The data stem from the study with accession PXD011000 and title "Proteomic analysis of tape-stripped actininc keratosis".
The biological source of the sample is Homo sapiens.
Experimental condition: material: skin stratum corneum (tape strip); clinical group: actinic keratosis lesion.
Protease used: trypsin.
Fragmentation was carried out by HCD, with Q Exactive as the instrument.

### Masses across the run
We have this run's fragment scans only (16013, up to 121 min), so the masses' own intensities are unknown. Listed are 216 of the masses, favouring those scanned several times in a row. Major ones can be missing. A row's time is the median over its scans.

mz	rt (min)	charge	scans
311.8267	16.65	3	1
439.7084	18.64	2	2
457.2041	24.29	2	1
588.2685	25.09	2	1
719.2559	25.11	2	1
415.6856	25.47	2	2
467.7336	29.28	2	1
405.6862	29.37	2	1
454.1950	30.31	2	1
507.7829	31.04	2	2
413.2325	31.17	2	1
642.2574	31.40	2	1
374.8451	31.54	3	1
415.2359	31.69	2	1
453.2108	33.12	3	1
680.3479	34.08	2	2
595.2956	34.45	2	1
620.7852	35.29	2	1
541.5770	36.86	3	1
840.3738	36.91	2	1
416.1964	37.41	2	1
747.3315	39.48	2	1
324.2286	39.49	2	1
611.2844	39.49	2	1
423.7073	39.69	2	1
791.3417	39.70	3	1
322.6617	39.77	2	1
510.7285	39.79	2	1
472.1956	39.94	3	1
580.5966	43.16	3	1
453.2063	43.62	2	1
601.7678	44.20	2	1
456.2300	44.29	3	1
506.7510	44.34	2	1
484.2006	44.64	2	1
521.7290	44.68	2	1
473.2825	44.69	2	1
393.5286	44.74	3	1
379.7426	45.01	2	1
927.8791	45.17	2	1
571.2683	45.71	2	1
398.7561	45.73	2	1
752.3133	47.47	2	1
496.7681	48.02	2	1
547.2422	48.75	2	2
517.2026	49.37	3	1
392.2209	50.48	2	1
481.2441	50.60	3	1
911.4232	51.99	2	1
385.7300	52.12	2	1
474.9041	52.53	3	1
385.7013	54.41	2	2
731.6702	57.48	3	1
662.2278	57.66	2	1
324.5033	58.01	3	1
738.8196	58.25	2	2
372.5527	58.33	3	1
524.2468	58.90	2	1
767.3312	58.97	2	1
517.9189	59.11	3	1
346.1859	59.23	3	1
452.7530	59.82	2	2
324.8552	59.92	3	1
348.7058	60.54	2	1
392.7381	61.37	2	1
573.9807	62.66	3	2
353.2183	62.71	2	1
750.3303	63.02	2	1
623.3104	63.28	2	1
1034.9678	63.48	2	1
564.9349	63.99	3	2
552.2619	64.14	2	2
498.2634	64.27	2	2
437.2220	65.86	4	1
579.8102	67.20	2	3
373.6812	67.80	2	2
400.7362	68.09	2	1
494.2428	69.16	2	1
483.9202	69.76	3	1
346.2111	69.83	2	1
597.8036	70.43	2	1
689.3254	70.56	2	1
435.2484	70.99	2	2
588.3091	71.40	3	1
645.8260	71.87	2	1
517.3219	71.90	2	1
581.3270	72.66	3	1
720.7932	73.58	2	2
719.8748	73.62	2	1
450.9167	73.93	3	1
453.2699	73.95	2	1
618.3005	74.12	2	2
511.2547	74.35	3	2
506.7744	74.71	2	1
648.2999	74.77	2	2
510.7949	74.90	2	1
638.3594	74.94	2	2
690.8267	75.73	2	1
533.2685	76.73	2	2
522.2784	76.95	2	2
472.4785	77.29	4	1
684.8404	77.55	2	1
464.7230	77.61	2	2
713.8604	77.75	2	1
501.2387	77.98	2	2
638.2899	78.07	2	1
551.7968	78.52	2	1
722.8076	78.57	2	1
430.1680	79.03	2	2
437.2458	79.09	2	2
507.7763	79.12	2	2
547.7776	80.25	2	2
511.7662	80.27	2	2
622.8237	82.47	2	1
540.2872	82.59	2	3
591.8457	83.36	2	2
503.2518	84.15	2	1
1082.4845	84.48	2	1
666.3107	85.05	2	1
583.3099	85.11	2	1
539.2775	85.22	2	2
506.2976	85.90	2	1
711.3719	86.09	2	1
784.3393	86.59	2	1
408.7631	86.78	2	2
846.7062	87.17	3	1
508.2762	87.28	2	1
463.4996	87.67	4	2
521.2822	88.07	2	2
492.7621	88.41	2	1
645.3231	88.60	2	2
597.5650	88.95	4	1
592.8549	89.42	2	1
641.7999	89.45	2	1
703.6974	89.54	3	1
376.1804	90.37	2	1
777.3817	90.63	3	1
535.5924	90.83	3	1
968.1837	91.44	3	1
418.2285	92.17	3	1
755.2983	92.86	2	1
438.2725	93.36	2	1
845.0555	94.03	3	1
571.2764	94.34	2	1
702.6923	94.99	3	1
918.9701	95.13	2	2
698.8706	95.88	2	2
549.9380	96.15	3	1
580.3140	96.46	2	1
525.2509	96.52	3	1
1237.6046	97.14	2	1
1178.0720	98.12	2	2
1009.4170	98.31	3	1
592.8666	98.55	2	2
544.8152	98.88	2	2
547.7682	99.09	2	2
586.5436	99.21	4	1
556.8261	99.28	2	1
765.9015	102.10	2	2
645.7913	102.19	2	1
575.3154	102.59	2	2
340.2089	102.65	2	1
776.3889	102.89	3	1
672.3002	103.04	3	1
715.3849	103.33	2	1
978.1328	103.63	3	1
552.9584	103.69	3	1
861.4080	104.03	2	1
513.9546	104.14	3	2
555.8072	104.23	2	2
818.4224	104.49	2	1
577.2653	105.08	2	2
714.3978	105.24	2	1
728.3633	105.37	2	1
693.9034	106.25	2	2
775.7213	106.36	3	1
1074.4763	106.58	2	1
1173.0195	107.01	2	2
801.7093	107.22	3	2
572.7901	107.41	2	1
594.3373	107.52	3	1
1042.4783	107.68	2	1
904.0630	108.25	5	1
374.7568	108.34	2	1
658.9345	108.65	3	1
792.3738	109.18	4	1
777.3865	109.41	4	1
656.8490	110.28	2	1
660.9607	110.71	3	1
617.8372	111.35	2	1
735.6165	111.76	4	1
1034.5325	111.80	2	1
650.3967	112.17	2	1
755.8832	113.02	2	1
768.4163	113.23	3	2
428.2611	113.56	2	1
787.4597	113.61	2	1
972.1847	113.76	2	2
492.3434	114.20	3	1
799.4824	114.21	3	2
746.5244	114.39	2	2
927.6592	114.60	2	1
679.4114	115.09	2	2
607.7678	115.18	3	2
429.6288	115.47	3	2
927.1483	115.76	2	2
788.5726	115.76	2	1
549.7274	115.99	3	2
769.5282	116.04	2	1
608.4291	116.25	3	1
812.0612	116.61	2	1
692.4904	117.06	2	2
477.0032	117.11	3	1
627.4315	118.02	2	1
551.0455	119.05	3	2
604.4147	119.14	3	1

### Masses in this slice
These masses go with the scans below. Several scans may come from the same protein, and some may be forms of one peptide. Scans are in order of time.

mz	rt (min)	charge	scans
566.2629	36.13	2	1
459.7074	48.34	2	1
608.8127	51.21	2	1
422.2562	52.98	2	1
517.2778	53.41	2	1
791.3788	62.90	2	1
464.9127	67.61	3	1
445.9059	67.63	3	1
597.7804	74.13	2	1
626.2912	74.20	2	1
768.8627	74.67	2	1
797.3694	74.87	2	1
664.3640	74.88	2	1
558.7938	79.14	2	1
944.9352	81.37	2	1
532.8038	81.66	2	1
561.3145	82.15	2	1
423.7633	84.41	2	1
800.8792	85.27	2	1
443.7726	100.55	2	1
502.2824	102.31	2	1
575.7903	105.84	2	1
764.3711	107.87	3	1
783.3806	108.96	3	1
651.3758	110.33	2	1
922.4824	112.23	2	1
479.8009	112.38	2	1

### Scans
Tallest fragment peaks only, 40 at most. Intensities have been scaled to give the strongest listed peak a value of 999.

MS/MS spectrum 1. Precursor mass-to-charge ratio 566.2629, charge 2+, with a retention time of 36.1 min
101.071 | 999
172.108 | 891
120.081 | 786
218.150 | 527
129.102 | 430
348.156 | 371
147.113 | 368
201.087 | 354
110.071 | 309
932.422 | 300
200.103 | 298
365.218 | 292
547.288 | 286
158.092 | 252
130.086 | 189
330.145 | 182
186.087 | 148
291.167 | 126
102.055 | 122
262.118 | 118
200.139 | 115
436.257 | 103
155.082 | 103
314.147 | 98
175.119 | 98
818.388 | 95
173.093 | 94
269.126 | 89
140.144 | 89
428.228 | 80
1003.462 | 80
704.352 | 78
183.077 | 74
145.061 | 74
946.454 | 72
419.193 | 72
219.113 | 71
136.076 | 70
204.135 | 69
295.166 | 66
Peaks accounted for: {"y1": 147.113, "y2": 204.135, "y3": 291.167, "y4": 428.228, "y7": 818.388, "y8": 932.422, "y9": 1003.462, "b2": 200.103, "b3": 314.147, "y1-H2O": 129.102, "y1-NH3": 130.086, "a1": 101.071, "a2": 172.108, "int. SG": 145.061, "int. AN-CO": 158.092, "int. AN": 186.087, "int. NF": 262.118, "immonium E": 102.055, "immonium H": 110.071, "immonium F": 120.081}
Potential peptides:
- (cam)-AANFENHSGK, 0.85

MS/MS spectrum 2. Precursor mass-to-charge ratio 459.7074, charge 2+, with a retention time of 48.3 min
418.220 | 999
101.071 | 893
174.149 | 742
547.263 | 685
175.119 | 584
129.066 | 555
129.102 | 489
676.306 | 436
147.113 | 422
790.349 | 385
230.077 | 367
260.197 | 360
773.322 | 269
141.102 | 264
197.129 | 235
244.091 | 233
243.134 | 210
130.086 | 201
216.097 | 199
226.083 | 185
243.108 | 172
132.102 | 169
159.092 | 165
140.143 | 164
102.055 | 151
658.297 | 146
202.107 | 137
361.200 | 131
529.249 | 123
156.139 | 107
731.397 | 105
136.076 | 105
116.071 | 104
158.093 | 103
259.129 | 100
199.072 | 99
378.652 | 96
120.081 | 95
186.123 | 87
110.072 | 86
Peaks accounted for: {"y1": 175.119, "y2": 361.200, "y3": 418.220, "y4": 547.263, "y5": 676.306, "y6": 790.349, "b2": 129.066, "b3": 243.108, "y1-NH3": 158.093, "y4-H2O": 529.249, "y5-H2O": 658.297, "y6-NH3": 773.322, "b3-NH3": 226.083, "a2": 101.071, "int. NE-CO": 216.097, "int. NE": 244.091, "immonium E": 102.055, "immonium W": 159.092}
Potential peptides:
- GANEEGWR, 0.99

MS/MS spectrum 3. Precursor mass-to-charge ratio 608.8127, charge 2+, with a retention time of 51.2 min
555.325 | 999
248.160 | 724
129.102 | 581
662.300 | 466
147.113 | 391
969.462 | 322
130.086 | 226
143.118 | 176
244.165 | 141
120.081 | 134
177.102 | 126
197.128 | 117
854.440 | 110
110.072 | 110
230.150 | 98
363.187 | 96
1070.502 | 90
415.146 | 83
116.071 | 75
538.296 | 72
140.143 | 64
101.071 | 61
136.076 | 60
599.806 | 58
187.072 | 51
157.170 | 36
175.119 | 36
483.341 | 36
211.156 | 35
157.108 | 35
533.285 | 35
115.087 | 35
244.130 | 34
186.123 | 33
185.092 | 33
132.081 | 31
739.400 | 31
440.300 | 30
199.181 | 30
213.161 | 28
Peaks accounted for: {"y1": 147.113, "y2": 248.160, "y3": 363.187, "y6": 662.300, "b4": 440.300, "b5": 555.325, "b7": 739.400, "b8": 854.440, "b9": 969.462, "b10": 1070.502, "y1-H2O": 129.102, "y1-NH3": 130.086, "y2-H2O": 230.150, "b5-NH3": 538.296, "parent-H2O++": 599.806, "int. PS": 185.092, "int. AD": 187.072, "int. VL": 213.161, "int. DPSD": 415.146}
Potential peptides:
- RVLADPSDDTK, 0.99

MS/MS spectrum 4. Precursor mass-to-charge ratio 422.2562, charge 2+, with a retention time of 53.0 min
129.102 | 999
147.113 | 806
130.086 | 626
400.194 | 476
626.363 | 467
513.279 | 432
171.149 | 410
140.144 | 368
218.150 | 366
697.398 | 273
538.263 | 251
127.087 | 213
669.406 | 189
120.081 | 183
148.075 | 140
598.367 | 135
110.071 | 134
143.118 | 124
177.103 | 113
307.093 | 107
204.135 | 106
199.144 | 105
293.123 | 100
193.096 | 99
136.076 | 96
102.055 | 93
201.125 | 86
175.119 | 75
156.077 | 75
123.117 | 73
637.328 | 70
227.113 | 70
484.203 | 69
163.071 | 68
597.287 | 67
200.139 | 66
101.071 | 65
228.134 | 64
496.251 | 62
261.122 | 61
Peaks accounted for: {"y1": 147.113, "y2": 218.150, "b3": 400.194, "b4": 513.279, "b5": 626.363, "b6": 697.398, "y1-H2O": 129.102, "y1-NH3": 130.086, "y2-H2O": 200.139, "y2-NH3": 201.125, "b4-NH3": 496.251, "a5": 598.367, "a6": 669.406, "immonium Q": 101.071}
Potential peptides:
- RQDLLAK, 0.95

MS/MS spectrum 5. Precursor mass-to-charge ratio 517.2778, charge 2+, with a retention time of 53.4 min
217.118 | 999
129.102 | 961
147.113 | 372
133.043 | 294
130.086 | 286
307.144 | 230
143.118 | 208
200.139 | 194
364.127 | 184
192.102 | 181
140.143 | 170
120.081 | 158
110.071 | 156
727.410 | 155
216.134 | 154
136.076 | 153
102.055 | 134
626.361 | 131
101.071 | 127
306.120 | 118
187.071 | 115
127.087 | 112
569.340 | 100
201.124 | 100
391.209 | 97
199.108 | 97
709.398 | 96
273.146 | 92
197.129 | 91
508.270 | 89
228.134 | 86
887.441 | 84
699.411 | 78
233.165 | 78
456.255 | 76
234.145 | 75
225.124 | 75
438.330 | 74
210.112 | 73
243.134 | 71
Peaks accounted for: {"y1": 147.113, "y2": 307.144, "b3": 456.255, "b4": 569.340, "b5": 626.361, "b6": 727.410, "b7": 887.441, "y1-H2O": 129.102, "y1-NH3": 130.086, "b6-H2O": 709.398, "a6": 699.411, "parent-H2O++": 508.270, "immonium E": 102.055, "immonium C(cam)": 133.043}
Potential peptides:
- (cam)-REILGTC(cam)K, 0.45
- RE(cam)ILGTC(cam)K, 0.20
The site of the modification is ambiguous.

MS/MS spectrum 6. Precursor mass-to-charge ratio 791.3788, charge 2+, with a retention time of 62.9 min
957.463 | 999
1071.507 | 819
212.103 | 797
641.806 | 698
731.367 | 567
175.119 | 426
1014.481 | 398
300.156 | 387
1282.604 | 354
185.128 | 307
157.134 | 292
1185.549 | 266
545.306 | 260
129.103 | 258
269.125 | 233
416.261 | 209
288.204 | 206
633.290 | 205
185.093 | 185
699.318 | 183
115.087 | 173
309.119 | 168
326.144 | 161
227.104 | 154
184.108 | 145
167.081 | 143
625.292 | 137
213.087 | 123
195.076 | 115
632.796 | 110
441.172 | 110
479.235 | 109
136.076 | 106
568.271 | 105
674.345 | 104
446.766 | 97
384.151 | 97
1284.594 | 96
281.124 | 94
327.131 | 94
Peaks accounted for: {"y1": 175.119, "y2": 288.204, "y3": 416.261, "y4": 545.306, "y5": 674.345, "y6": 731.367, "y8": 957.463, "y8++": 479.235, "y9": 1014.481, "y10": 1071.507, "y11": 1185.549, "y12": 1282.604, "y12++": 641.806, "y13++": 699.318, "b2": 185.128, "b3": 300.156, "b6": 568.271, "b7": 625.292, "y12-H2O++": 632.796, "y12-NH3++": 633.290, "a2": 157.134, "int. PN-CO": 184.108, "int. DP-CO": 185.093, "int. PN": 212.103, "int. DP": 213.087, "int. PE": 227.104, "int. PNG": 269.125, "int. PNGG": 326.144, "int. DPN": 327.131, "int. DPNG": 384.151}
Potential peptides:
- LADPNGGPEGEEQIR, 0.99

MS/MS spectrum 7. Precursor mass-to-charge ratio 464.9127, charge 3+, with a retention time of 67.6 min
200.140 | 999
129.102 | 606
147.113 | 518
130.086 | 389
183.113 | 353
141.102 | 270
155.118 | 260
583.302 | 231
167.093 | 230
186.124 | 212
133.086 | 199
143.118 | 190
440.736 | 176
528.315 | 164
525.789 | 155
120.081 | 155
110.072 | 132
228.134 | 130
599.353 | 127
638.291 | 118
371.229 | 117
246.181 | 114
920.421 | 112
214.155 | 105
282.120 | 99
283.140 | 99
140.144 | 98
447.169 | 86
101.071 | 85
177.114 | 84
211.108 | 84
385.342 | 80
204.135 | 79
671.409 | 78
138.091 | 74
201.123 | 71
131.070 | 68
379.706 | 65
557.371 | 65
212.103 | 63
Peaks accounted for: {"y1": 147.113, "y2": 246.181, "y5": 528.315, "y6": 599.353, "y8++": 440.736, "y10++": 525.789, "y11++": 583.302, "b2": 228.134, "y1-H2O": 129.102, "y1-NH3": 130.086, "b2-NH3": 211.108, "a2": 200.140, "int. IS-H2O": 183.113, "int. IS": 201.123, "int. PN": 212.103, "int. SH(cam)": 282.120, "int. APN": 283.140, "immonium H": 110.072}
Potential peptides:
- NLDGISH(cam)APNAVK, 0.75

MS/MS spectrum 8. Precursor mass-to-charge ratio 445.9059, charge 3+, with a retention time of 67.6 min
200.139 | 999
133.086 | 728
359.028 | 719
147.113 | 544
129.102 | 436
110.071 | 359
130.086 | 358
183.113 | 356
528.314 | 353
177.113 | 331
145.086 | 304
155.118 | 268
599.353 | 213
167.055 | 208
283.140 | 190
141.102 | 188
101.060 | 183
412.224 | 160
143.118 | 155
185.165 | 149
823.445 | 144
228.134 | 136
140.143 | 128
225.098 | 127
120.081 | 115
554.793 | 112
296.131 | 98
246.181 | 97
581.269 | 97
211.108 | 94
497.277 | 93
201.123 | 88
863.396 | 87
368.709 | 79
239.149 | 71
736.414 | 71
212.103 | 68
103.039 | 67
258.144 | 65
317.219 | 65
Peaks accounted for: {"y1": 147.113, "y2": 246.181, "y3": 317.219, "y5": 528.314, "y6": 599.353, "y7": 736.414, "y7++": 368.709, "y8": 823.445, "y8++": 412.224, "y10++": 497.277, "y11++": 554.793, "b2": 228.134, "y1-H2O": 129.102, "y1-NH3": 130.086, "b2-NH3": 211.108, "a2": 200.139, "int. IS-H2O": 183.113, "int. IS": 201.123, "int. PN": 212.103, "int. SH": 225.098, "int. GIS": 258.144, "int. APN": 283.140, "immonium H": 110.071}
Potential peptides:
- NLDGISHAPNAVK, 0.99

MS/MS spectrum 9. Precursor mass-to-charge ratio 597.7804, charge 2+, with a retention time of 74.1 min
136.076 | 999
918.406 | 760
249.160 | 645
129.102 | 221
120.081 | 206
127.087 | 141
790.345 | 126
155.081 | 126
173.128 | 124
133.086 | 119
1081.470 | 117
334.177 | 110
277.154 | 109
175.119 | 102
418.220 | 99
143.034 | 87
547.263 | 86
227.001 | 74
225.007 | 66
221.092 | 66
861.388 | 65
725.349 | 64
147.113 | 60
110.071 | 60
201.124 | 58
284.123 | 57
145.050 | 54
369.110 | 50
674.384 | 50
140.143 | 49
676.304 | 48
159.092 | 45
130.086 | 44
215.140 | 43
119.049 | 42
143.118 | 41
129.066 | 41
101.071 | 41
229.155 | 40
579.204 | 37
Relative to scan 2, the neutral mass is about 276.15 Da heavier. The peaks in common include scan 2's y1, y3, y4, y5 and y6.
Peaks accounted for: {"y1": 175.119, "y3": 418.220, "y4": 547.263, "y5": 676.304, "y6": 790.345, "y7": 861.388, "y8": 918.406, "y9": 1081.470, "b2": 277.154, "b3": 334.177, "a2": 249.160, "int. GA-CO": 101.071, "int. GA": 129.066, "int. YG": 221.092, "immonium Y": 136.076, "immonium W": 159.092}
Potential peptides:
- LYGANEEGWR, 0.99

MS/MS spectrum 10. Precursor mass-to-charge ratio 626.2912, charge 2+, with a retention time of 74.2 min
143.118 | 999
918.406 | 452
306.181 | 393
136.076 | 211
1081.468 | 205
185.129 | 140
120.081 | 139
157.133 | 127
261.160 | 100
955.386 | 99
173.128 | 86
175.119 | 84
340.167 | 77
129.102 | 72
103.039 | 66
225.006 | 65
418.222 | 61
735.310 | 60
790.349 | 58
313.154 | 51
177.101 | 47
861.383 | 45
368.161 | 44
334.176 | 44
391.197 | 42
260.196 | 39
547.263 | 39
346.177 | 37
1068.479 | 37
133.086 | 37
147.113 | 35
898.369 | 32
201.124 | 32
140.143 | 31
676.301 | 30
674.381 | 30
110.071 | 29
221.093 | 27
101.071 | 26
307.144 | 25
Relative to scan 9, the neutral mass is about 57.02 Da heavier. Recurring here: that scan's y1, y3, y4, y5, y6, y7, y8 and y9. Shifted by that mass: scan 9's b2 to 334.176, b3 to 391.197.
Peaks accounted for: {"y1": 175.119, "y3": 418.222, "y4": 547.263, "y5": 676.301, "y6": 790.349, "y7": 861.383, "y8": 918.406, "y9": 1081.468, "b2": 334.176, "b3": 391.197, "a1": 143.118, "a2": 306.181, "int. YG": 221.093, "immonium Y": 136.076}
Potential peptides:
- (cam)-LYGANEEGWR, 0.85

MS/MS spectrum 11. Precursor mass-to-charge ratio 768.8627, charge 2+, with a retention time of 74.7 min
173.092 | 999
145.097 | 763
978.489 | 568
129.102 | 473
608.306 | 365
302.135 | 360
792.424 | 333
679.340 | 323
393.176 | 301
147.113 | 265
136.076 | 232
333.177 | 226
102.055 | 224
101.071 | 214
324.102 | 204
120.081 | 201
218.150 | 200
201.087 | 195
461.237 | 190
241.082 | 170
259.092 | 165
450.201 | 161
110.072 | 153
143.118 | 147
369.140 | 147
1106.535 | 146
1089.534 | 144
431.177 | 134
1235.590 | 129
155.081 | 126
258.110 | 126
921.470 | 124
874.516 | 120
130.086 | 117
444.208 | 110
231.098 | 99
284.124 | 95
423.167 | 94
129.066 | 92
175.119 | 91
Peaks accounted for: {"y1": 147.113, "y2": 218.150, "y3": 333.177, "y4": 461.237, "y5": 608.306, "y6": 679.340, "y7": 792.424, "y8": 921.470, "y9": 978.489, "y11": 1235.590, "b2": 173.092, "b3": 302.135, "b4": 431.177, "y1-H2O": 129.102, "y1-NH3": 130.086, "y4-NH3": 444.208, "b2-H2O": 155.081, "b3-H2O": 284.124, "a2": 145.097, "int. AE": 201.087, "int. EE-CO": 231.098, "int. EE-H2O": 241.082, "int. EQ": 258.110, "int. EE": 259.092, "immonium Q": 101.071, "immonium E": 102.055, "immonium F": 120.081}
Potential peptides:
- TAEEQGELAFQDAK, 0.99

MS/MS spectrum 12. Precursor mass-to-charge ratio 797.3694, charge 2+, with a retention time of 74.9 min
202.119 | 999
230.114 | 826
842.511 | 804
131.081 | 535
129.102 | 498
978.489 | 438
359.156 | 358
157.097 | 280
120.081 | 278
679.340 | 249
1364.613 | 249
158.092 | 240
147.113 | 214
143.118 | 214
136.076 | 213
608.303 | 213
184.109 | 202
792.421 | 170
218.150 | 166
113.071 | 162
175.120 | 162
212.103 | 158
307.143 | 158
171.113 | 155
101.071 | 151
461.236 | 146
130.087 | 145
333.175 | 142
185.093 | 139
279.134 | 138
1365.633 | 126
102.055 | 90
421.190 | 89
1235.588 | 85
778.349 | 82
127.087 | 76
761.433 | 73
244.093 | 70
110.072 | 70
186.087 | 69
Peaks accounted for: {"y1": 147.113, "y2": 218.150, "y3": 333.175, "y4": 461.236, "y5": 608.303, "y6": 679.340, "y7": 792.421, "y9": 978.489, "y11": 1235.588, "b2": 230.114, "b3": 359.156, "y1-H2O": 129.102, "y1-NH3": 130.087, "b2-H2O": 212.103, "a1": 131.081, "a2": 202.119, "int. QG-CO": 158.092, "int. QG": 186.087, "int. QD": 244.093, "immonium Q": 101.071, "immonium E": 102.055, "immonium F": 120.081}
Potential peptides:
- (cam)-TAEEQGELAFQDAK, 0.35

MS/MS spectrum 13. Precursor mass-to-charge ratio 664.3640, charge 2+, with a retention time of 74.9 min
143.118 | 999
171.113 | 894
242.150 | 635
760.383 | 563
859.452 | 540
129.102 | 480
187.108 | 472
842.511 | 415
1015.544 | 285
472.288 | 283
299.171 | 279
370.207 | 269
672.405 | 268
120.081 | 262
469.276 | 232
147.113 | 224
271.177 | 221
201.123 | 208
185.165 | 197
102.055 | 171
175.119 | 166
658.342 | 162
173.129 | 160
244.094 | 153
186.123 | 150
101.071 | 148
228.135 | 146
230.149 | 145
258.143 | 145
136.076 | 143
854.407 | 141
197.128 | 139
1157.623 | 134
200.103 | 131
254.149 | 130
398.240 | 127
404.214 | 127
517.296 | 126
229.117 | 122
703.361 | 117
Peaks accounted for: {"y1": 147.113, "y3": 404.214, "y4": 517.296, "y6": 703.361, "y7": 760.383, "y8": 859.452, "y10": 1015.544, "y12": 1157.623, "b2": 171.113, "b3": 242.150, "b5": 370.207, "b6": 469.276, "y1-H2O": 129.102, "y2-H2O": 258.143, "a2": 143.118, "int. AAG": 200.103, "int. AGV": 228.135, "int. GGE": 244.094, "int. VAAG": 299.171, "immonium Q": 101.071, "immonium E": 102.055}
Potential peptides:
- AVAAGVVGGEIQEK, 0.99

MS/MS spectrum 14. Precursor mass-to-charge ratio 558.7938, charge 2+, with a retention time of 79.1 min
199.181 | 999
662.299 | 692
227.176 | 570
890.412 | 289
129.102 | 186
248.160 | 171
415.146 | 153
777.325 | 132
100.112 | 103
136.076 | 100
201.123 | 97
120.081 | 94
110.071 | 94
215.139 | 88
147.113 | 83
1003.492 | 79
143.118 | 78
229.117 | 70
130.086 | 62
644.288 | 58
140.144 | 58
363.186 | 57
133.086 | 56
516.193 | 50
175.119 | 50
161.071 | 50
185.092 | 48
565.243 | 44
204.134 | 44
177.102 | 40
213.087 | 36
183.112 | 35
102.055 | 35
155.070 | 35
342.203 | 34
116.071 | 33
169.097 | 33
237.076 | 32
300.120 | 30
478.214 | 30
Peaks accounted for: {"y1": 147.113, "y2": 248.160, "y3": 363.186, "y4": 478.214, "y5": 565.243, "y6": 662.299, "y7": 777.325, "y8": 890.412, "y9": 1003.492, "b2": 227.176, "y1-H2O": 129.102, "y1-NH3": 130.086, "y6-H2O": 644.288, "a2": 199.181, "int. PS": 185.092, "int. LD-CO": 201.123, "int. DP": 213.087, "int. LD": 229.117, "int. DPS": 300.120, "int. LLD": 342.203, "int. DPSD": 415.146, "int. PSDDT": 516.193}
Potential peptides:
- ILLDPSDDTK, 0.99

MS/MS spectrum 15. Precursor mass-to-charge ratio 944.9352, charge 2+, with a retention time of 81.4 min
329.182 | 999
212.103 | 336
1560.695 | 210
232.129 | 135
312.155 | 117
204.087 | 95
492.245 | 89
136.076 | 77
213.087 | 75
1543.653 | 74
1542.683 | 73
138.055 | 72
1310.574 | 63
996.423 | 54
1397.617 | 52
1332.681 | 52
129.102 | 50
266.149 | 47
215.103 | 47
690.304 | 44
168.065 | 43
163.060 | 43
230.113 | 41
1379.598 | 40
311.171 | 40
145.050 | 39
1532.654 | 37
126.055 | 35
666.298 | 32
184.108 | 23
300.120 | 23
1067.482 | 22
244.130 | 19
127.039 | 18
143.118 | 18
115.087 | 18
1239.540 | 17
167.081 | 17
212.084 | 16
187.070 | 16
Peaks accounted for: {"y2": 232.129, "y3": 329.182, "y4": 492.245, "b2": 244.130, "b5": 666.298, "b8": 996.423, "b9": 1067.482, "b11": 1239.540, "b12": 1310.574, "b13": 1397.617, "b14": 1560.695, "y2-NH3": 215.103, "y3-H2O": 311.171, "y3-NH3": 312.155, "b13-H2O": 1379.598, "b13-H2O++": 690.304, "b14-H2O": 1542.683, "b14-NH3": 1543.653, "int. PN-CO": 184.108, "int. PN": 212.103, "int. AAS": 230.113, "immonium Y": 136.076}
Potential peptides:
- DKNNH(cam)C(cam)GIATAASYPNV, 0.65
- (cam)-DKNNHC(cam)GIATAASYPNV, 0.05
The site of the modification is ambiguous.

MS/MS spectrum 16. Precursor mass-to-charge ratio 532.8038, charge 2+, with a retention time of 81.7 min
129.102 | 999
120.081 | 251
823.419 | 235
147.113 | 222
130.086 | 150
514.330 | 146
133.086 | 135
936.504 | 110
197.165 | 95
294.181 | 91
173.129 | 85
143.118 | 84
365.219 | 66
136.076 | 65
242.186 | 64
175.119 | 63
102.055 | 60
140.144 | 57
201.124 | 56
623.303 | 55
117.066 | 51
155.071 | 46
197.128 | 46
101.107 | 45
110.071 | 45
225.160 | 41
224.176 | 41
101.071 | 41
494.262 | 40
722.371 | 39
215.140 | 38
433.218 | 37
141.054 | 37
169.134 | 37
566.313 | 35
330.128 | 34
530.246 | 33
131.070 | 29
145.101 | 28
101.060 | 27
Peaks accounted for: {"y1": 147.113, "y2": 294.181, "y3": 365.219, "y4": 494.262, "y5": 623.303, "y6": 722.371, "y7": 823.419, "y8": 936.504, "b2": 242.186, "y1-H2O": 129.102, "y1-NH3": 130.086, "b2-H2O": 224.176, "b2-NH3": 225.160, "a1": 101.107, "int. EEA": 330.128, "immonium E": 102.055, "immonium F": 120.081}
Potential peptides:
- KLTVEEAFK, 0.99

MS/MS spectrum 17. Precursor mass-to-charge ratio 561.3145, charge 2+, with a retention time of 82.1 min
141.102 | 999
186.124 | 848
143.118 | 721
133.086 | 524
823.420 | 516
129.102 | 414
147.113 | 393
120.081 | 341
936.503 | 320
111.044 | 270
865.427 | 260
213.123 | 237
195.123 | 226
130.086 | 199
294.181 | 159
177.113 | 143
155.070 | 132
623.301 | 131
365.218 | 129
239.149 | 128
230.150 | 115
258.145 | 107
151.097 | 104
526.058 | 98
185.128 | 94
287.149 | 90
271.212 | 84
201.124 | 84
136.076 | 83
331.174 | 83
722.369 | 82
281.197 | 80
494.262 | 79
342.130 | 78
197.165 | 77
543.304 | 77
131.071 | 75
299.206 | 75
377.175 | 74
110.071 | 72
Against scan 16, the neutral mass is about 57.02 Da heavier. The peaks in common include that scan's y1, y2, y3, y4, y5, y6, y7 and y8. Moved by the same mass: scan 16's b2 to 299.206.
Peaks accounted for: {"y1": 147.113, "y2": 294.181, "y3": 365.218, "y4": 494.262, "y5": 623.301, "y6": 722.369, "y7": 823.420, "y8": 936.503, "b1": 186.124, "b2": 299.206, "y1-H2O": 129.102, "y1-NH3": 130.086, "b2-H2O": 281.197, "a2": 271.212, "immonium F": 120.081}
Potential peptides:
- (cam)-KLTVEEAFK, 0.85

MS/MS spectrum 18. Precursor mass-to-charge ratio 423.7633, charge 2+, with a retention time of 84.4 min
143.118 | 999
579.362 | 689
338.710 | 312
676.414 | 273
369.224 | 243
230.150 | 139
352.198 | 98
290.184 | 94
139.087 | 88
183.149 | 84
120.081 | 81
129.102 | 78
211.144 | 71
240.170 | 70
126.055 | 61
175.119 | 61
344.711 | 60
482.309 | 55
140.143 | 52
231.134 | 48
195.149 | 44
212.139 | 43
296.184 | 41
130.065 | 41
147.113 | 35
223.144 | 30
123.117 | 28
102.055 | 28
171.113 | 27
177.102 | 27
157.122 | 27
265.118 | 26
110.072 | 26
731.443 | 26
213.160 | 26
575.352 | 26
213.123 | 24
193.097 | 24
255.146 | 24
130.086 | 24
Peaks accounted for: {"y1": 175.119, "y3": 369.224, "y4": 482.309, "y5": 579.362, "y5++": 290.184, "y6": 676.414, "y6++": 338.710, "b1": 171.113, "b5": 575.352, "y2-NH3": 255.146, "y3-NH3": 352.198, "a1": 143.118, "a2": 240.170, "int. PL-CO": 183.149, "int. PL": 211.144}
Potential peptides:
- (cam)-LPPLPPR, 0.90

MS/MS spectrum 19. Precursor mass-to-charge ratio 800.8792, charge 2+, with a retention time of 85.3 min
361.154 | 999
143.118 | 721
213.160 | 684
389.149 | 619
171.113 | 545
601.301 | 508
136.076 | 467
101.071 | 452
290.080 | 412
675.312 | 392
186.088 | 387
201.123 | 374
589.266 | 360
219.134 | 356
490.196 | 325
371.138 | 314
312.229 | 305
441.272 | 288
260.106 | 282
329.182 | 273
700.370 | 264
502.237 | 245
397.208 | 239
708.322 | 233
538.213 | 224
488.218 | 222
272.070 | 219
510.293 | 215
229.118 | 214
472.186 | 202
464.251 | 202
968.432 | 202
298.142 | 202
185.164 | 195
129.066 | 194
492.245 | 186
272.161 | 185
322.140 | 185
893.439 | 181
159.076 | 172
Peaks accounted for: {"y2": 219.134, "y8": 893.439, "b2": 171.113, "b3": 272.161, "b4": 329.182, "b5": 492.245, "b7": 708.322, "b9": 968.432, "y2-H2O": 201.123, "a2": 143.118, "a5": 464.251, "int. TGY": 322.140, "int. PYTGQQ": 675.312, "immonium Q": 101.071, "immonium Y": 136.076}
Potential peptides:
- AVTGYTDPYTGQQIS, 0.99

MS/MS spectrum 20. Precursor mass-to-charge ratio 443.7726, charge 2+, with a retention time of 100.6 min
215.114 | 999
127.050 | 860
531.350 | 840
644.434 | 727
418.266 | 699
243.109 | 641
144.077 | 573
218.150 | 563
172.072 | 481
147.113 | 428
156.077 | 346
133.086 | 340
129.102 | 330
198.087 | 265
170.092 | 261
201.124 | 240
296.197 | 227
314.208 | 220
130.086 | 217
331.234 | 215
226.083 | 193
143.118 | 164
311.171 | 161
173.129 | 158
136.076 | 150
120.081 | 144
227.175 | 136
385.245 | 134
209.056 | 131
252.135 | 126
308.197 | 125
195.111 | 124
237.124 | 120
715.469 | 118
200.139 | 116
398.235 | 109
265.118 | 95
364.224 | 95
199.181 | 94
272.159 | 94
Peaks accounted for: {"y1": 147.113, "y2": 218.150, "y3": 331.234, "y4": 418.266, "y5": 531.350, "y6": 644.434, "y7": 715.469, "b1": 172.072, "b2": 243.109, "y1-H2O": 129.102, "y1-NH3": 130.086, "y2-H2O": 200.139, "y2-NH3": 201.124, "y3-NH3": 314.208, "b2-NH3": 226.083, "a1": 144.077, "a2": 215.114, "int. LL-CO": 199.181, "int. LL": 227.175, "int. SLA": 272.159, "int. ALLS": 385.245}
Potential peptides:
- (cam)-NALLSLAK, 0.90

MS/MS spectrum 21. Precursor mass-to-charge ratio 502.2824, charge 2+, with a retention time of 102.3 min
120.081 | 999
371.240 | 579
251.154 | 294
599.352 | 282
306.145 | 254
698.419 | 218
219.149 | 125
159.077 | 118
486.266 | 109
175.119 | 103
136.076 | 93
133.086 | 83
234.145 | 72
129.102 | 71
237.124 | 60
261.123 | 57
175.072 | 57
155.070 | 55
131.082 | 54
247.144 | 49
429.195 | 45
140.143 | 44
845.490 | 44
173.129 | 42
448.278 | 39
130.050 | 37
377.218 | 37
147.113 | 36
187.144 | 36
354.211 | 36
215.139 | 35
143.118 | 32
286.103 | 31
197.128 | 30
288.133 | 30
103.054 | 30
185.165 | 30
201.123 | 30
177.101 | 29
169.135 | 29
Peaks accounted for: {"y1": 175.119, "y3": 371.240, "y4": 486.266, "y5": 599.352, "y6": 698.419, "y7": 845.490, "b2": 159.077, "b3": 306.145, "y3-NH3": 354.211, "b3-H2O": 288.133, "a2": 131.082, "int. PV-CO": 169.135, "int. PV": 197.128, "int. FV-CO": 219.149, "int. FV": 247.144, "immonium F": 120.081}
Potential peptides:
- TGFVIDPVR, 0.99

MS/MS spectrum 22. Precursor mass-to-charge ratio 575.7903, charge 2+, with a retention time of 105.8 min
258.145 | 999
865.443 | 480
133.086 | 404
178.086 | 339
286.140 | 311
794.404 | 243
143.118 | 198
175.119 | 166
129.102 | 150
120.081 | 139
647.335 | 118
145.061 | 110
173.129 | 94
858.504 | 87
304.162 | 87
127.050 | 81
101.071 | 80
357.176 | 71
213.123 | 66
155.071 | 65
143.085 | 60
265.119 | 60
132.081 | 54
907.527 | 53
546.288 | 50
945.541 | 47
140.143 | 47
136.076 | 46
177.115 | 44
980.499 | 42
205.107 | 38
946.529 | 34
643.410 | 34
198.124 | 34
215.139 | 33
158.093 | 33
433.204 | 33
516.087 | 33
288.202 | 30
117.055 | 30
Peaks accounted for: {"y1": 175.119, "y2": 304.162, "y3": 433.204, "y4": 546.288, "y5": 647.335, "y6": 794.404, "y7": 865.443, "b2": 286.140, "b3": 357.176, "y1-NH3": 158.093, "a1": 145.061, "a2": 258.145, "int. TL": 215.139, "immonium F": 120.081}
Potential peptides:
- (cam)-DLAFTLEER, 0.60
- D(cam)LAFTLEER, 0.05
The site of the modification is ambiguous.

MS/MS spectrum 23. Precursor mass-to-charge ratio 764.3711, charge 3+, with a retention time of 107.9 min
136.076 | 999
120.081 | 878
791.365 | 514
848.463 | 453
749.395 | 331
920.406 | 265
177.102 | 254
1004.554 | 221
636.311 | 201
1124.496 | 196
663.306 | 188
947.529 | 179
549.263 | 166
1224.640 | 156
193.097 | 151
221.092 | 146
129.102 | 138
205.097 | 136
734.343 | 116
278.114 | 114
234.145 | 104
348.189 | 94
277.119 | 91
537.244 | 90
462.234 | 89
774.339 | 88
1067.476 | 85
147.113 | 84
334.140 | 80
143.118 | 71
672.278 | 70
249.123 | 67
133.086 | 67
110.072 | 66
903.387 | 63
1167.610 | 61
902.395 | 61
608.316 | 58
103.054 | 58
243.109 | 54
Peaks accounted for: {"y1": 147.113, "y2": 234.145, "y3": 348.189, "y4": 462.234, "y5": 549.263, "y6": 663.306, "y7": 734.343, "y8": 791.365, "y9": 920.406, "y10": 1067.476, "y11": 1124.496, "b5": 537.244, "b6": 636.311, "b7": 749.395, "b8": 848.463, "b9": 947.529, "b10": 1004.554, "b11": 1167.610, "b12": 1224.640, "y1-H2O": 129.102, "y8-NH3": 774.339, "y9-H2O": 902.395, "y9-NH3": 903.387, "a6": 608.316, "int. GF-CO": 177.102, "int. GY-CO": 193.097, "int. GF": 205.097, "int. GY": 221.092, "int. GAN": 243.109, "int. FE-CO": 249.123, "int. FE": 277.119, "int. GYG": 278.114, "int. GFE": 334.140, "immonium H": 110.072, "immonium F": 120.081, "immonium Y": 136.076}
Potential peptides:
- NLDHGVLVVGYGFEGANSNNSK, 0.99

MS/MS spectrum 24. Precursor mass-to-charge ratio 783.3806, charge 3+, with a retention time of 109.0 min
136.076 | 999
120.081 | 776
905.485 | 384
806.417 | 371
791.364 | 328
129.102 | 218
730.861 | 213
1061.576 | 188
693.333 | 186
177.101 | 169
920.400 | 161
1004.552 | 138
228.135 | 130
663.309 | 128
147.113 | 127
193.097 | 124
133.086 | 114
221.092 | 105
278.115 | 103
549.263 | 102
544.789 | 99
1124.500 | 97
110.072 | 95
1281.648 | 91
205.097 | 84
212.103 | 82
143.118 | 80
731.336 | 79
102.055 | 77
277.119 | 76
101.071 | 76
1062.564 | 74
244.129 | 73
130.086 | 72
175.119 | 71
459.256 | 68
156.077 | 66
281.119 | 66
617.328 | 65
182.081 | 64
Compared with scan 23, the neutral mass is about 57.03 Da heavier. Recurring here: that scan's y1, y5, y6, y8, y9 and y11. Shifted by that mass: scan 23's b6 to 693.333, b7 to 806.417, b8 to 905.485, b9 to 1004.552, b10 to 1061.576.
Peaks accounted for: {"y1": 147.113, "y5": 549.263, "y6": 663.309, "y8": 791.364, "y9": 920.400, "y11": 1124.500, "b2": 228.135, "b6": 693.333, "b7": 806.417, "b8": 905.485, "b9": 1004.552, "b10": 1061.576, "y1-H2O": 129.102, "y1-NH3": 130.086, "int. GF-CO": 177.101, "int. GY-CO": 193.097, "int. GF": 205.097, "int. GY": 221.092, "int. FE": 277.119, "int. GYG": 278.115, "immonium E": 102.055, "immonium H": 110.072, "immonium F": 120.081, "immonium Y": 136.076}
Potential peptides:
- NLDH(cam)GVLVVGYGFEGANSNNSK, 0.60
- NLD(cam)HGVLVVGYGFEGANSNNSK, 0.05
The site of the modification is ambiguous.

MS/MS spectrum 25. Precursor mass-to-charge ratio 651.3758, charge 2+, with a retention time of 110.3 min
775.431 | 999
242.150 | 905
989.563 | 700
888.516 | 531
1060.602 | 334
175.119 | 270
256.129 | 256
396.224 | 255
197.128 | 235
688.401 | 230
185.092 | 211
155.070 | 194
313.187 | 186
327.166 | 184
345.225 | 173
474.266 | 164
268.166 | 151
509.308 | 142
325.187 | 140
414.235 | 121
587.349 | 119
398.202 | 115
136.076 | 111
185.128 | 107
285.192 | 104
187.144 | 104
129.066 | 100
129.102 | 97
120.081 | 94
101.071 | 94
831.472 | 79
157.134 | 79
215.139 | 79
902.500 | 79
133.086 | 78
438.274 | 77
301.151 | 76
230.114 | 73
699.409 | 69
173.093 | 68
Peaks accounted for: {"y1": 175.119, "y3": 345.225, "y4": 474.266, "y5": 587.349, "y6": 688.401, "y7": 775.431, "y8": 888.516, "y9": 989.563, "y10": 1060.602, "b2": 129.066, "b3": 242.150, "b4": 313.187, "b5": 414.235, "b5-H2O": 396.224, "b6-H2O": 509.308, "a2": 101.071, "a4": 285.192, "int. AL-CO": 157.134, "int. AT": 173.093, "int. AL": 185.128, "int. TI-CO": 187.144, "int. TI-H2O": 197.128, "int. TI": 215.139}
Potential peptides:
- GALATISTLEAVR, 0.99

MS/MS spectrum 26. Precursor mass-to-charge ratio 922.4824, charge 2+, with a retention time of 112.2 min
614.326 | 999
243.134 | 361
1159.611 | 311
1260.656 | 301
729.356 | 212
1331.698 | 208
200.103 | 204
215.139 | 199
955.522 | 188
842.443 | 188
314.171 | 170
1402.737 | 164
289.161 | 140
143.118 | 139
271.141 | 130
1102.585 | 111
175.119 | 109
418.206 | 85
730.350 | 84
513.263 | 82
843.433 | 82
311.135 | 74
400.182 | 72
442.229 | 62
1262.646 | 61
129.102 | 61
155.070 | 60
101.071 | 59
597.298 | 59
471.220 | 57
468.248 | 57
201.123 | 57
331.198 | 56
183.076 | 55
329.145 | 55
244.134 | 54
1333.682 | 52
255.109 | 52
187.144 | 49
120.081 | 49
Peaks accounted for: {"y1": 175.119, "y2": 289.161, "y3": 418.206, "y5": 614.326, "y6": 729.356, "y7": 842.443, "y8": 955.522, "y9": 1102.585, "y10": 1159.611, "y11": 1260.656, "y12": 1331.698, "y13": 1402.737, "b2": 243.134, "b3": 314.171, "b4": 442.229, "b5": 513.263, "y5-NH3": 597.298, "a2": 215.139, "int. AQ": 200.103, "int. AQA": 271.141, "int. EAQ-H2O": 311.135, "int. EAQ": 329.145, "int. EAQA": 400.182, "immonium Q": 101.071, "immonium F": 120.081}
Potential peptides:
- LEAQAATGFIIDPVENR, 0.99

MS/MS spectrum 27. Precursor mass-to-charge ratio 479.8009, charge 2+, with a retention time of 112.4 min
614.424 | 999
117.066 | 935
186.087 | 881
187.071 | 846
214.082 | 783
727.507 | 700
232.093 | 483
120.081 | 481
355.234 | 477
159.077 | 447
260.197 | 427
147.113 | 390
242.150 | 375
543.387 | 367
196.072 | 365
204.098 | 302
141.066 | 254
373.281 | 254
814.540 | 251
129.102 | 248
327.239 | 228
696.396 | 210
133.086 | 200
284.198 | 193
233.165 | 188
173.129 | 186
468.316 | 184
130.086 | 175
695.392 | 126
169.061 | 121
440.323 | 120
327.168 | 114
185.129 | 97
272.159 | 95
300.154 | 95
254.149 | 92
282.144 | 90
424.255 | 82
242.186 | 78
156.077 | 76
Peaks accounted for: {"y1": 147.113, "y2": 260.197, "y3": 373.281, "y5": 543.387, "y6": 614.424, "y7": 727.507, "y8": 814.540, "b2": 232.093, "y1-H2O": 129.102, "y1-NH3": 130.086, "y2-H2O": 242.186, "b2-H2O": 214.082, "b3-H2O": 327.168, "a1": 117.066, "a2": 204.098, "int. IA": 185.129, "int. IAG": 242.150, "int. SIA-H2O": 254.149, "int. SIA": 272.159, "int. GLL": 284.198, "int. IAGL": 355.234}
Potential peptides:
- (cam)-SSIAGLLLK, 0.85

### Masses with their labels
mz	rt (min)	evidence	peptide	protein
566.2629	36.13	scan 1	(cam)-AANFENHSGK	VCL
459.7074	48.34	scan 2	GANEEGWR	CTSV
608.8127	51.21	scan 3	RVLADPSDDTK	EPPK1 (or a close relative)
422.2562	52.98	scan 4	RQDLLAK	VCL
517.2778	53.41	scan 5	(cam)-REILGTC(cam)K (only a guess)	VCL, if the peptide is right
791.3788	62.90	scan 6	LADPNGGPEGEEQIR	VCL
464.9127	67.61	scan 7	NLDGISH(cam)APNAVK (uncertain)	GGH, if the peptide is right
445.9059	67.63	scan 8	NLDGISHAPNAVK	GGH
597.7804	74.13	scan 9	LYGANEEGWR	CTSV
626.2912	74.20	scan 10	(cam)-LYGANEEGWR	CTSV
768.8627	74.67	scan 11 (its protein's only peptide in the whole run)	TAEEQGELAFQDAK	KRT80 (or a close relative) (rests on one peptide)
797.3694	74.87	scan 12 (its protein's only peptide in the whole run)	(cam)-TAEEQGELAFQDAK (only a guess)	KRT80 (or a close relative), if the peptide is right (rests on one peptide)
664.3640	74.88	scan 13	AVAAGVVGGEIQEK	EPPK1
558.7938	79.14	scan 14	ILLDPSDDTK	EPPK1
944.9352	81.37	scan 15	DKNNH(cam)C(cam)GIATAASYPNV (uncertain)	CTSV, if the peptide is right
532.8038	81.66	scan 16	KLTVEEAFK	EPPK1
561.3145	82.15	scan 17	(cam)-KLTVEEAFK	EPPK1
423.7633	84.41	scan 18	(cam)-LPPLPPR	CREG1 (or a close relative)
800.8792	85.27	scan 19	AVTGYTDPYTGQQIS	EPPK1
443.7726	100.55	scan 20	(cam)-NALLSLAK	ANXA1
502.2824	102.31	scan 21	TGFVIDPVR	EPPK1
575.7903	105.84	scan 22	(cam)-DLAFTLEER (uncertain)	ME1, if the peptide is right
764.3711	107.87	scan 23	NLDHGVLVVGYGFEGANSNNSK	CTSV
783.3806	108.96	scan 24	NLDH(cam)GVLVVGYGFEGANSNNSK (uncertain)	CTSV, if the peptide is right
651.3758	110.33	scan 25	GALATISTLEAVR	CREG1
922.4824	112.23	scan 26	LEAQAATGFIIDPVENR	EPPK1
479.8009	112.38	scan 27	(cam)-SSIAGLLLK	PLEC

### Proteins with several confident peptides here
- Scans 1, 4 and 6: 3 peptides of Vinculin (VCL, P18206). These scans cover residues 395-409, 538-544 and 630-639 of its 1134 residues. Scan 5 may belong here too.
- Scans 2, 9, 10 and 23: 3 peptides of Cathepsin L2 (CTSV, O60911). These scans cover residues 39-48 and 274-295 of its 334 residues. Scans 15 and 24 may belong here too.
- Scans 3, 13, 14, 16, 17, 19, 21 and 26: 7 peptides of Epiplakin (EPPK1, P58107). These scans cover residues 687-701, 756-765, 1605-1630, 2269-2277, 2286-2299 and 2374-2384 of its 5088 residues. 1 of the peptides could also come from a close relative.
- Scans 18 and 25: 2 peptides of Protein CREG1 (CREG1, O75629). These scans cover residues 46-52 and 69-81 of its 220 residues. 1 of the peptides could also come from a close relative.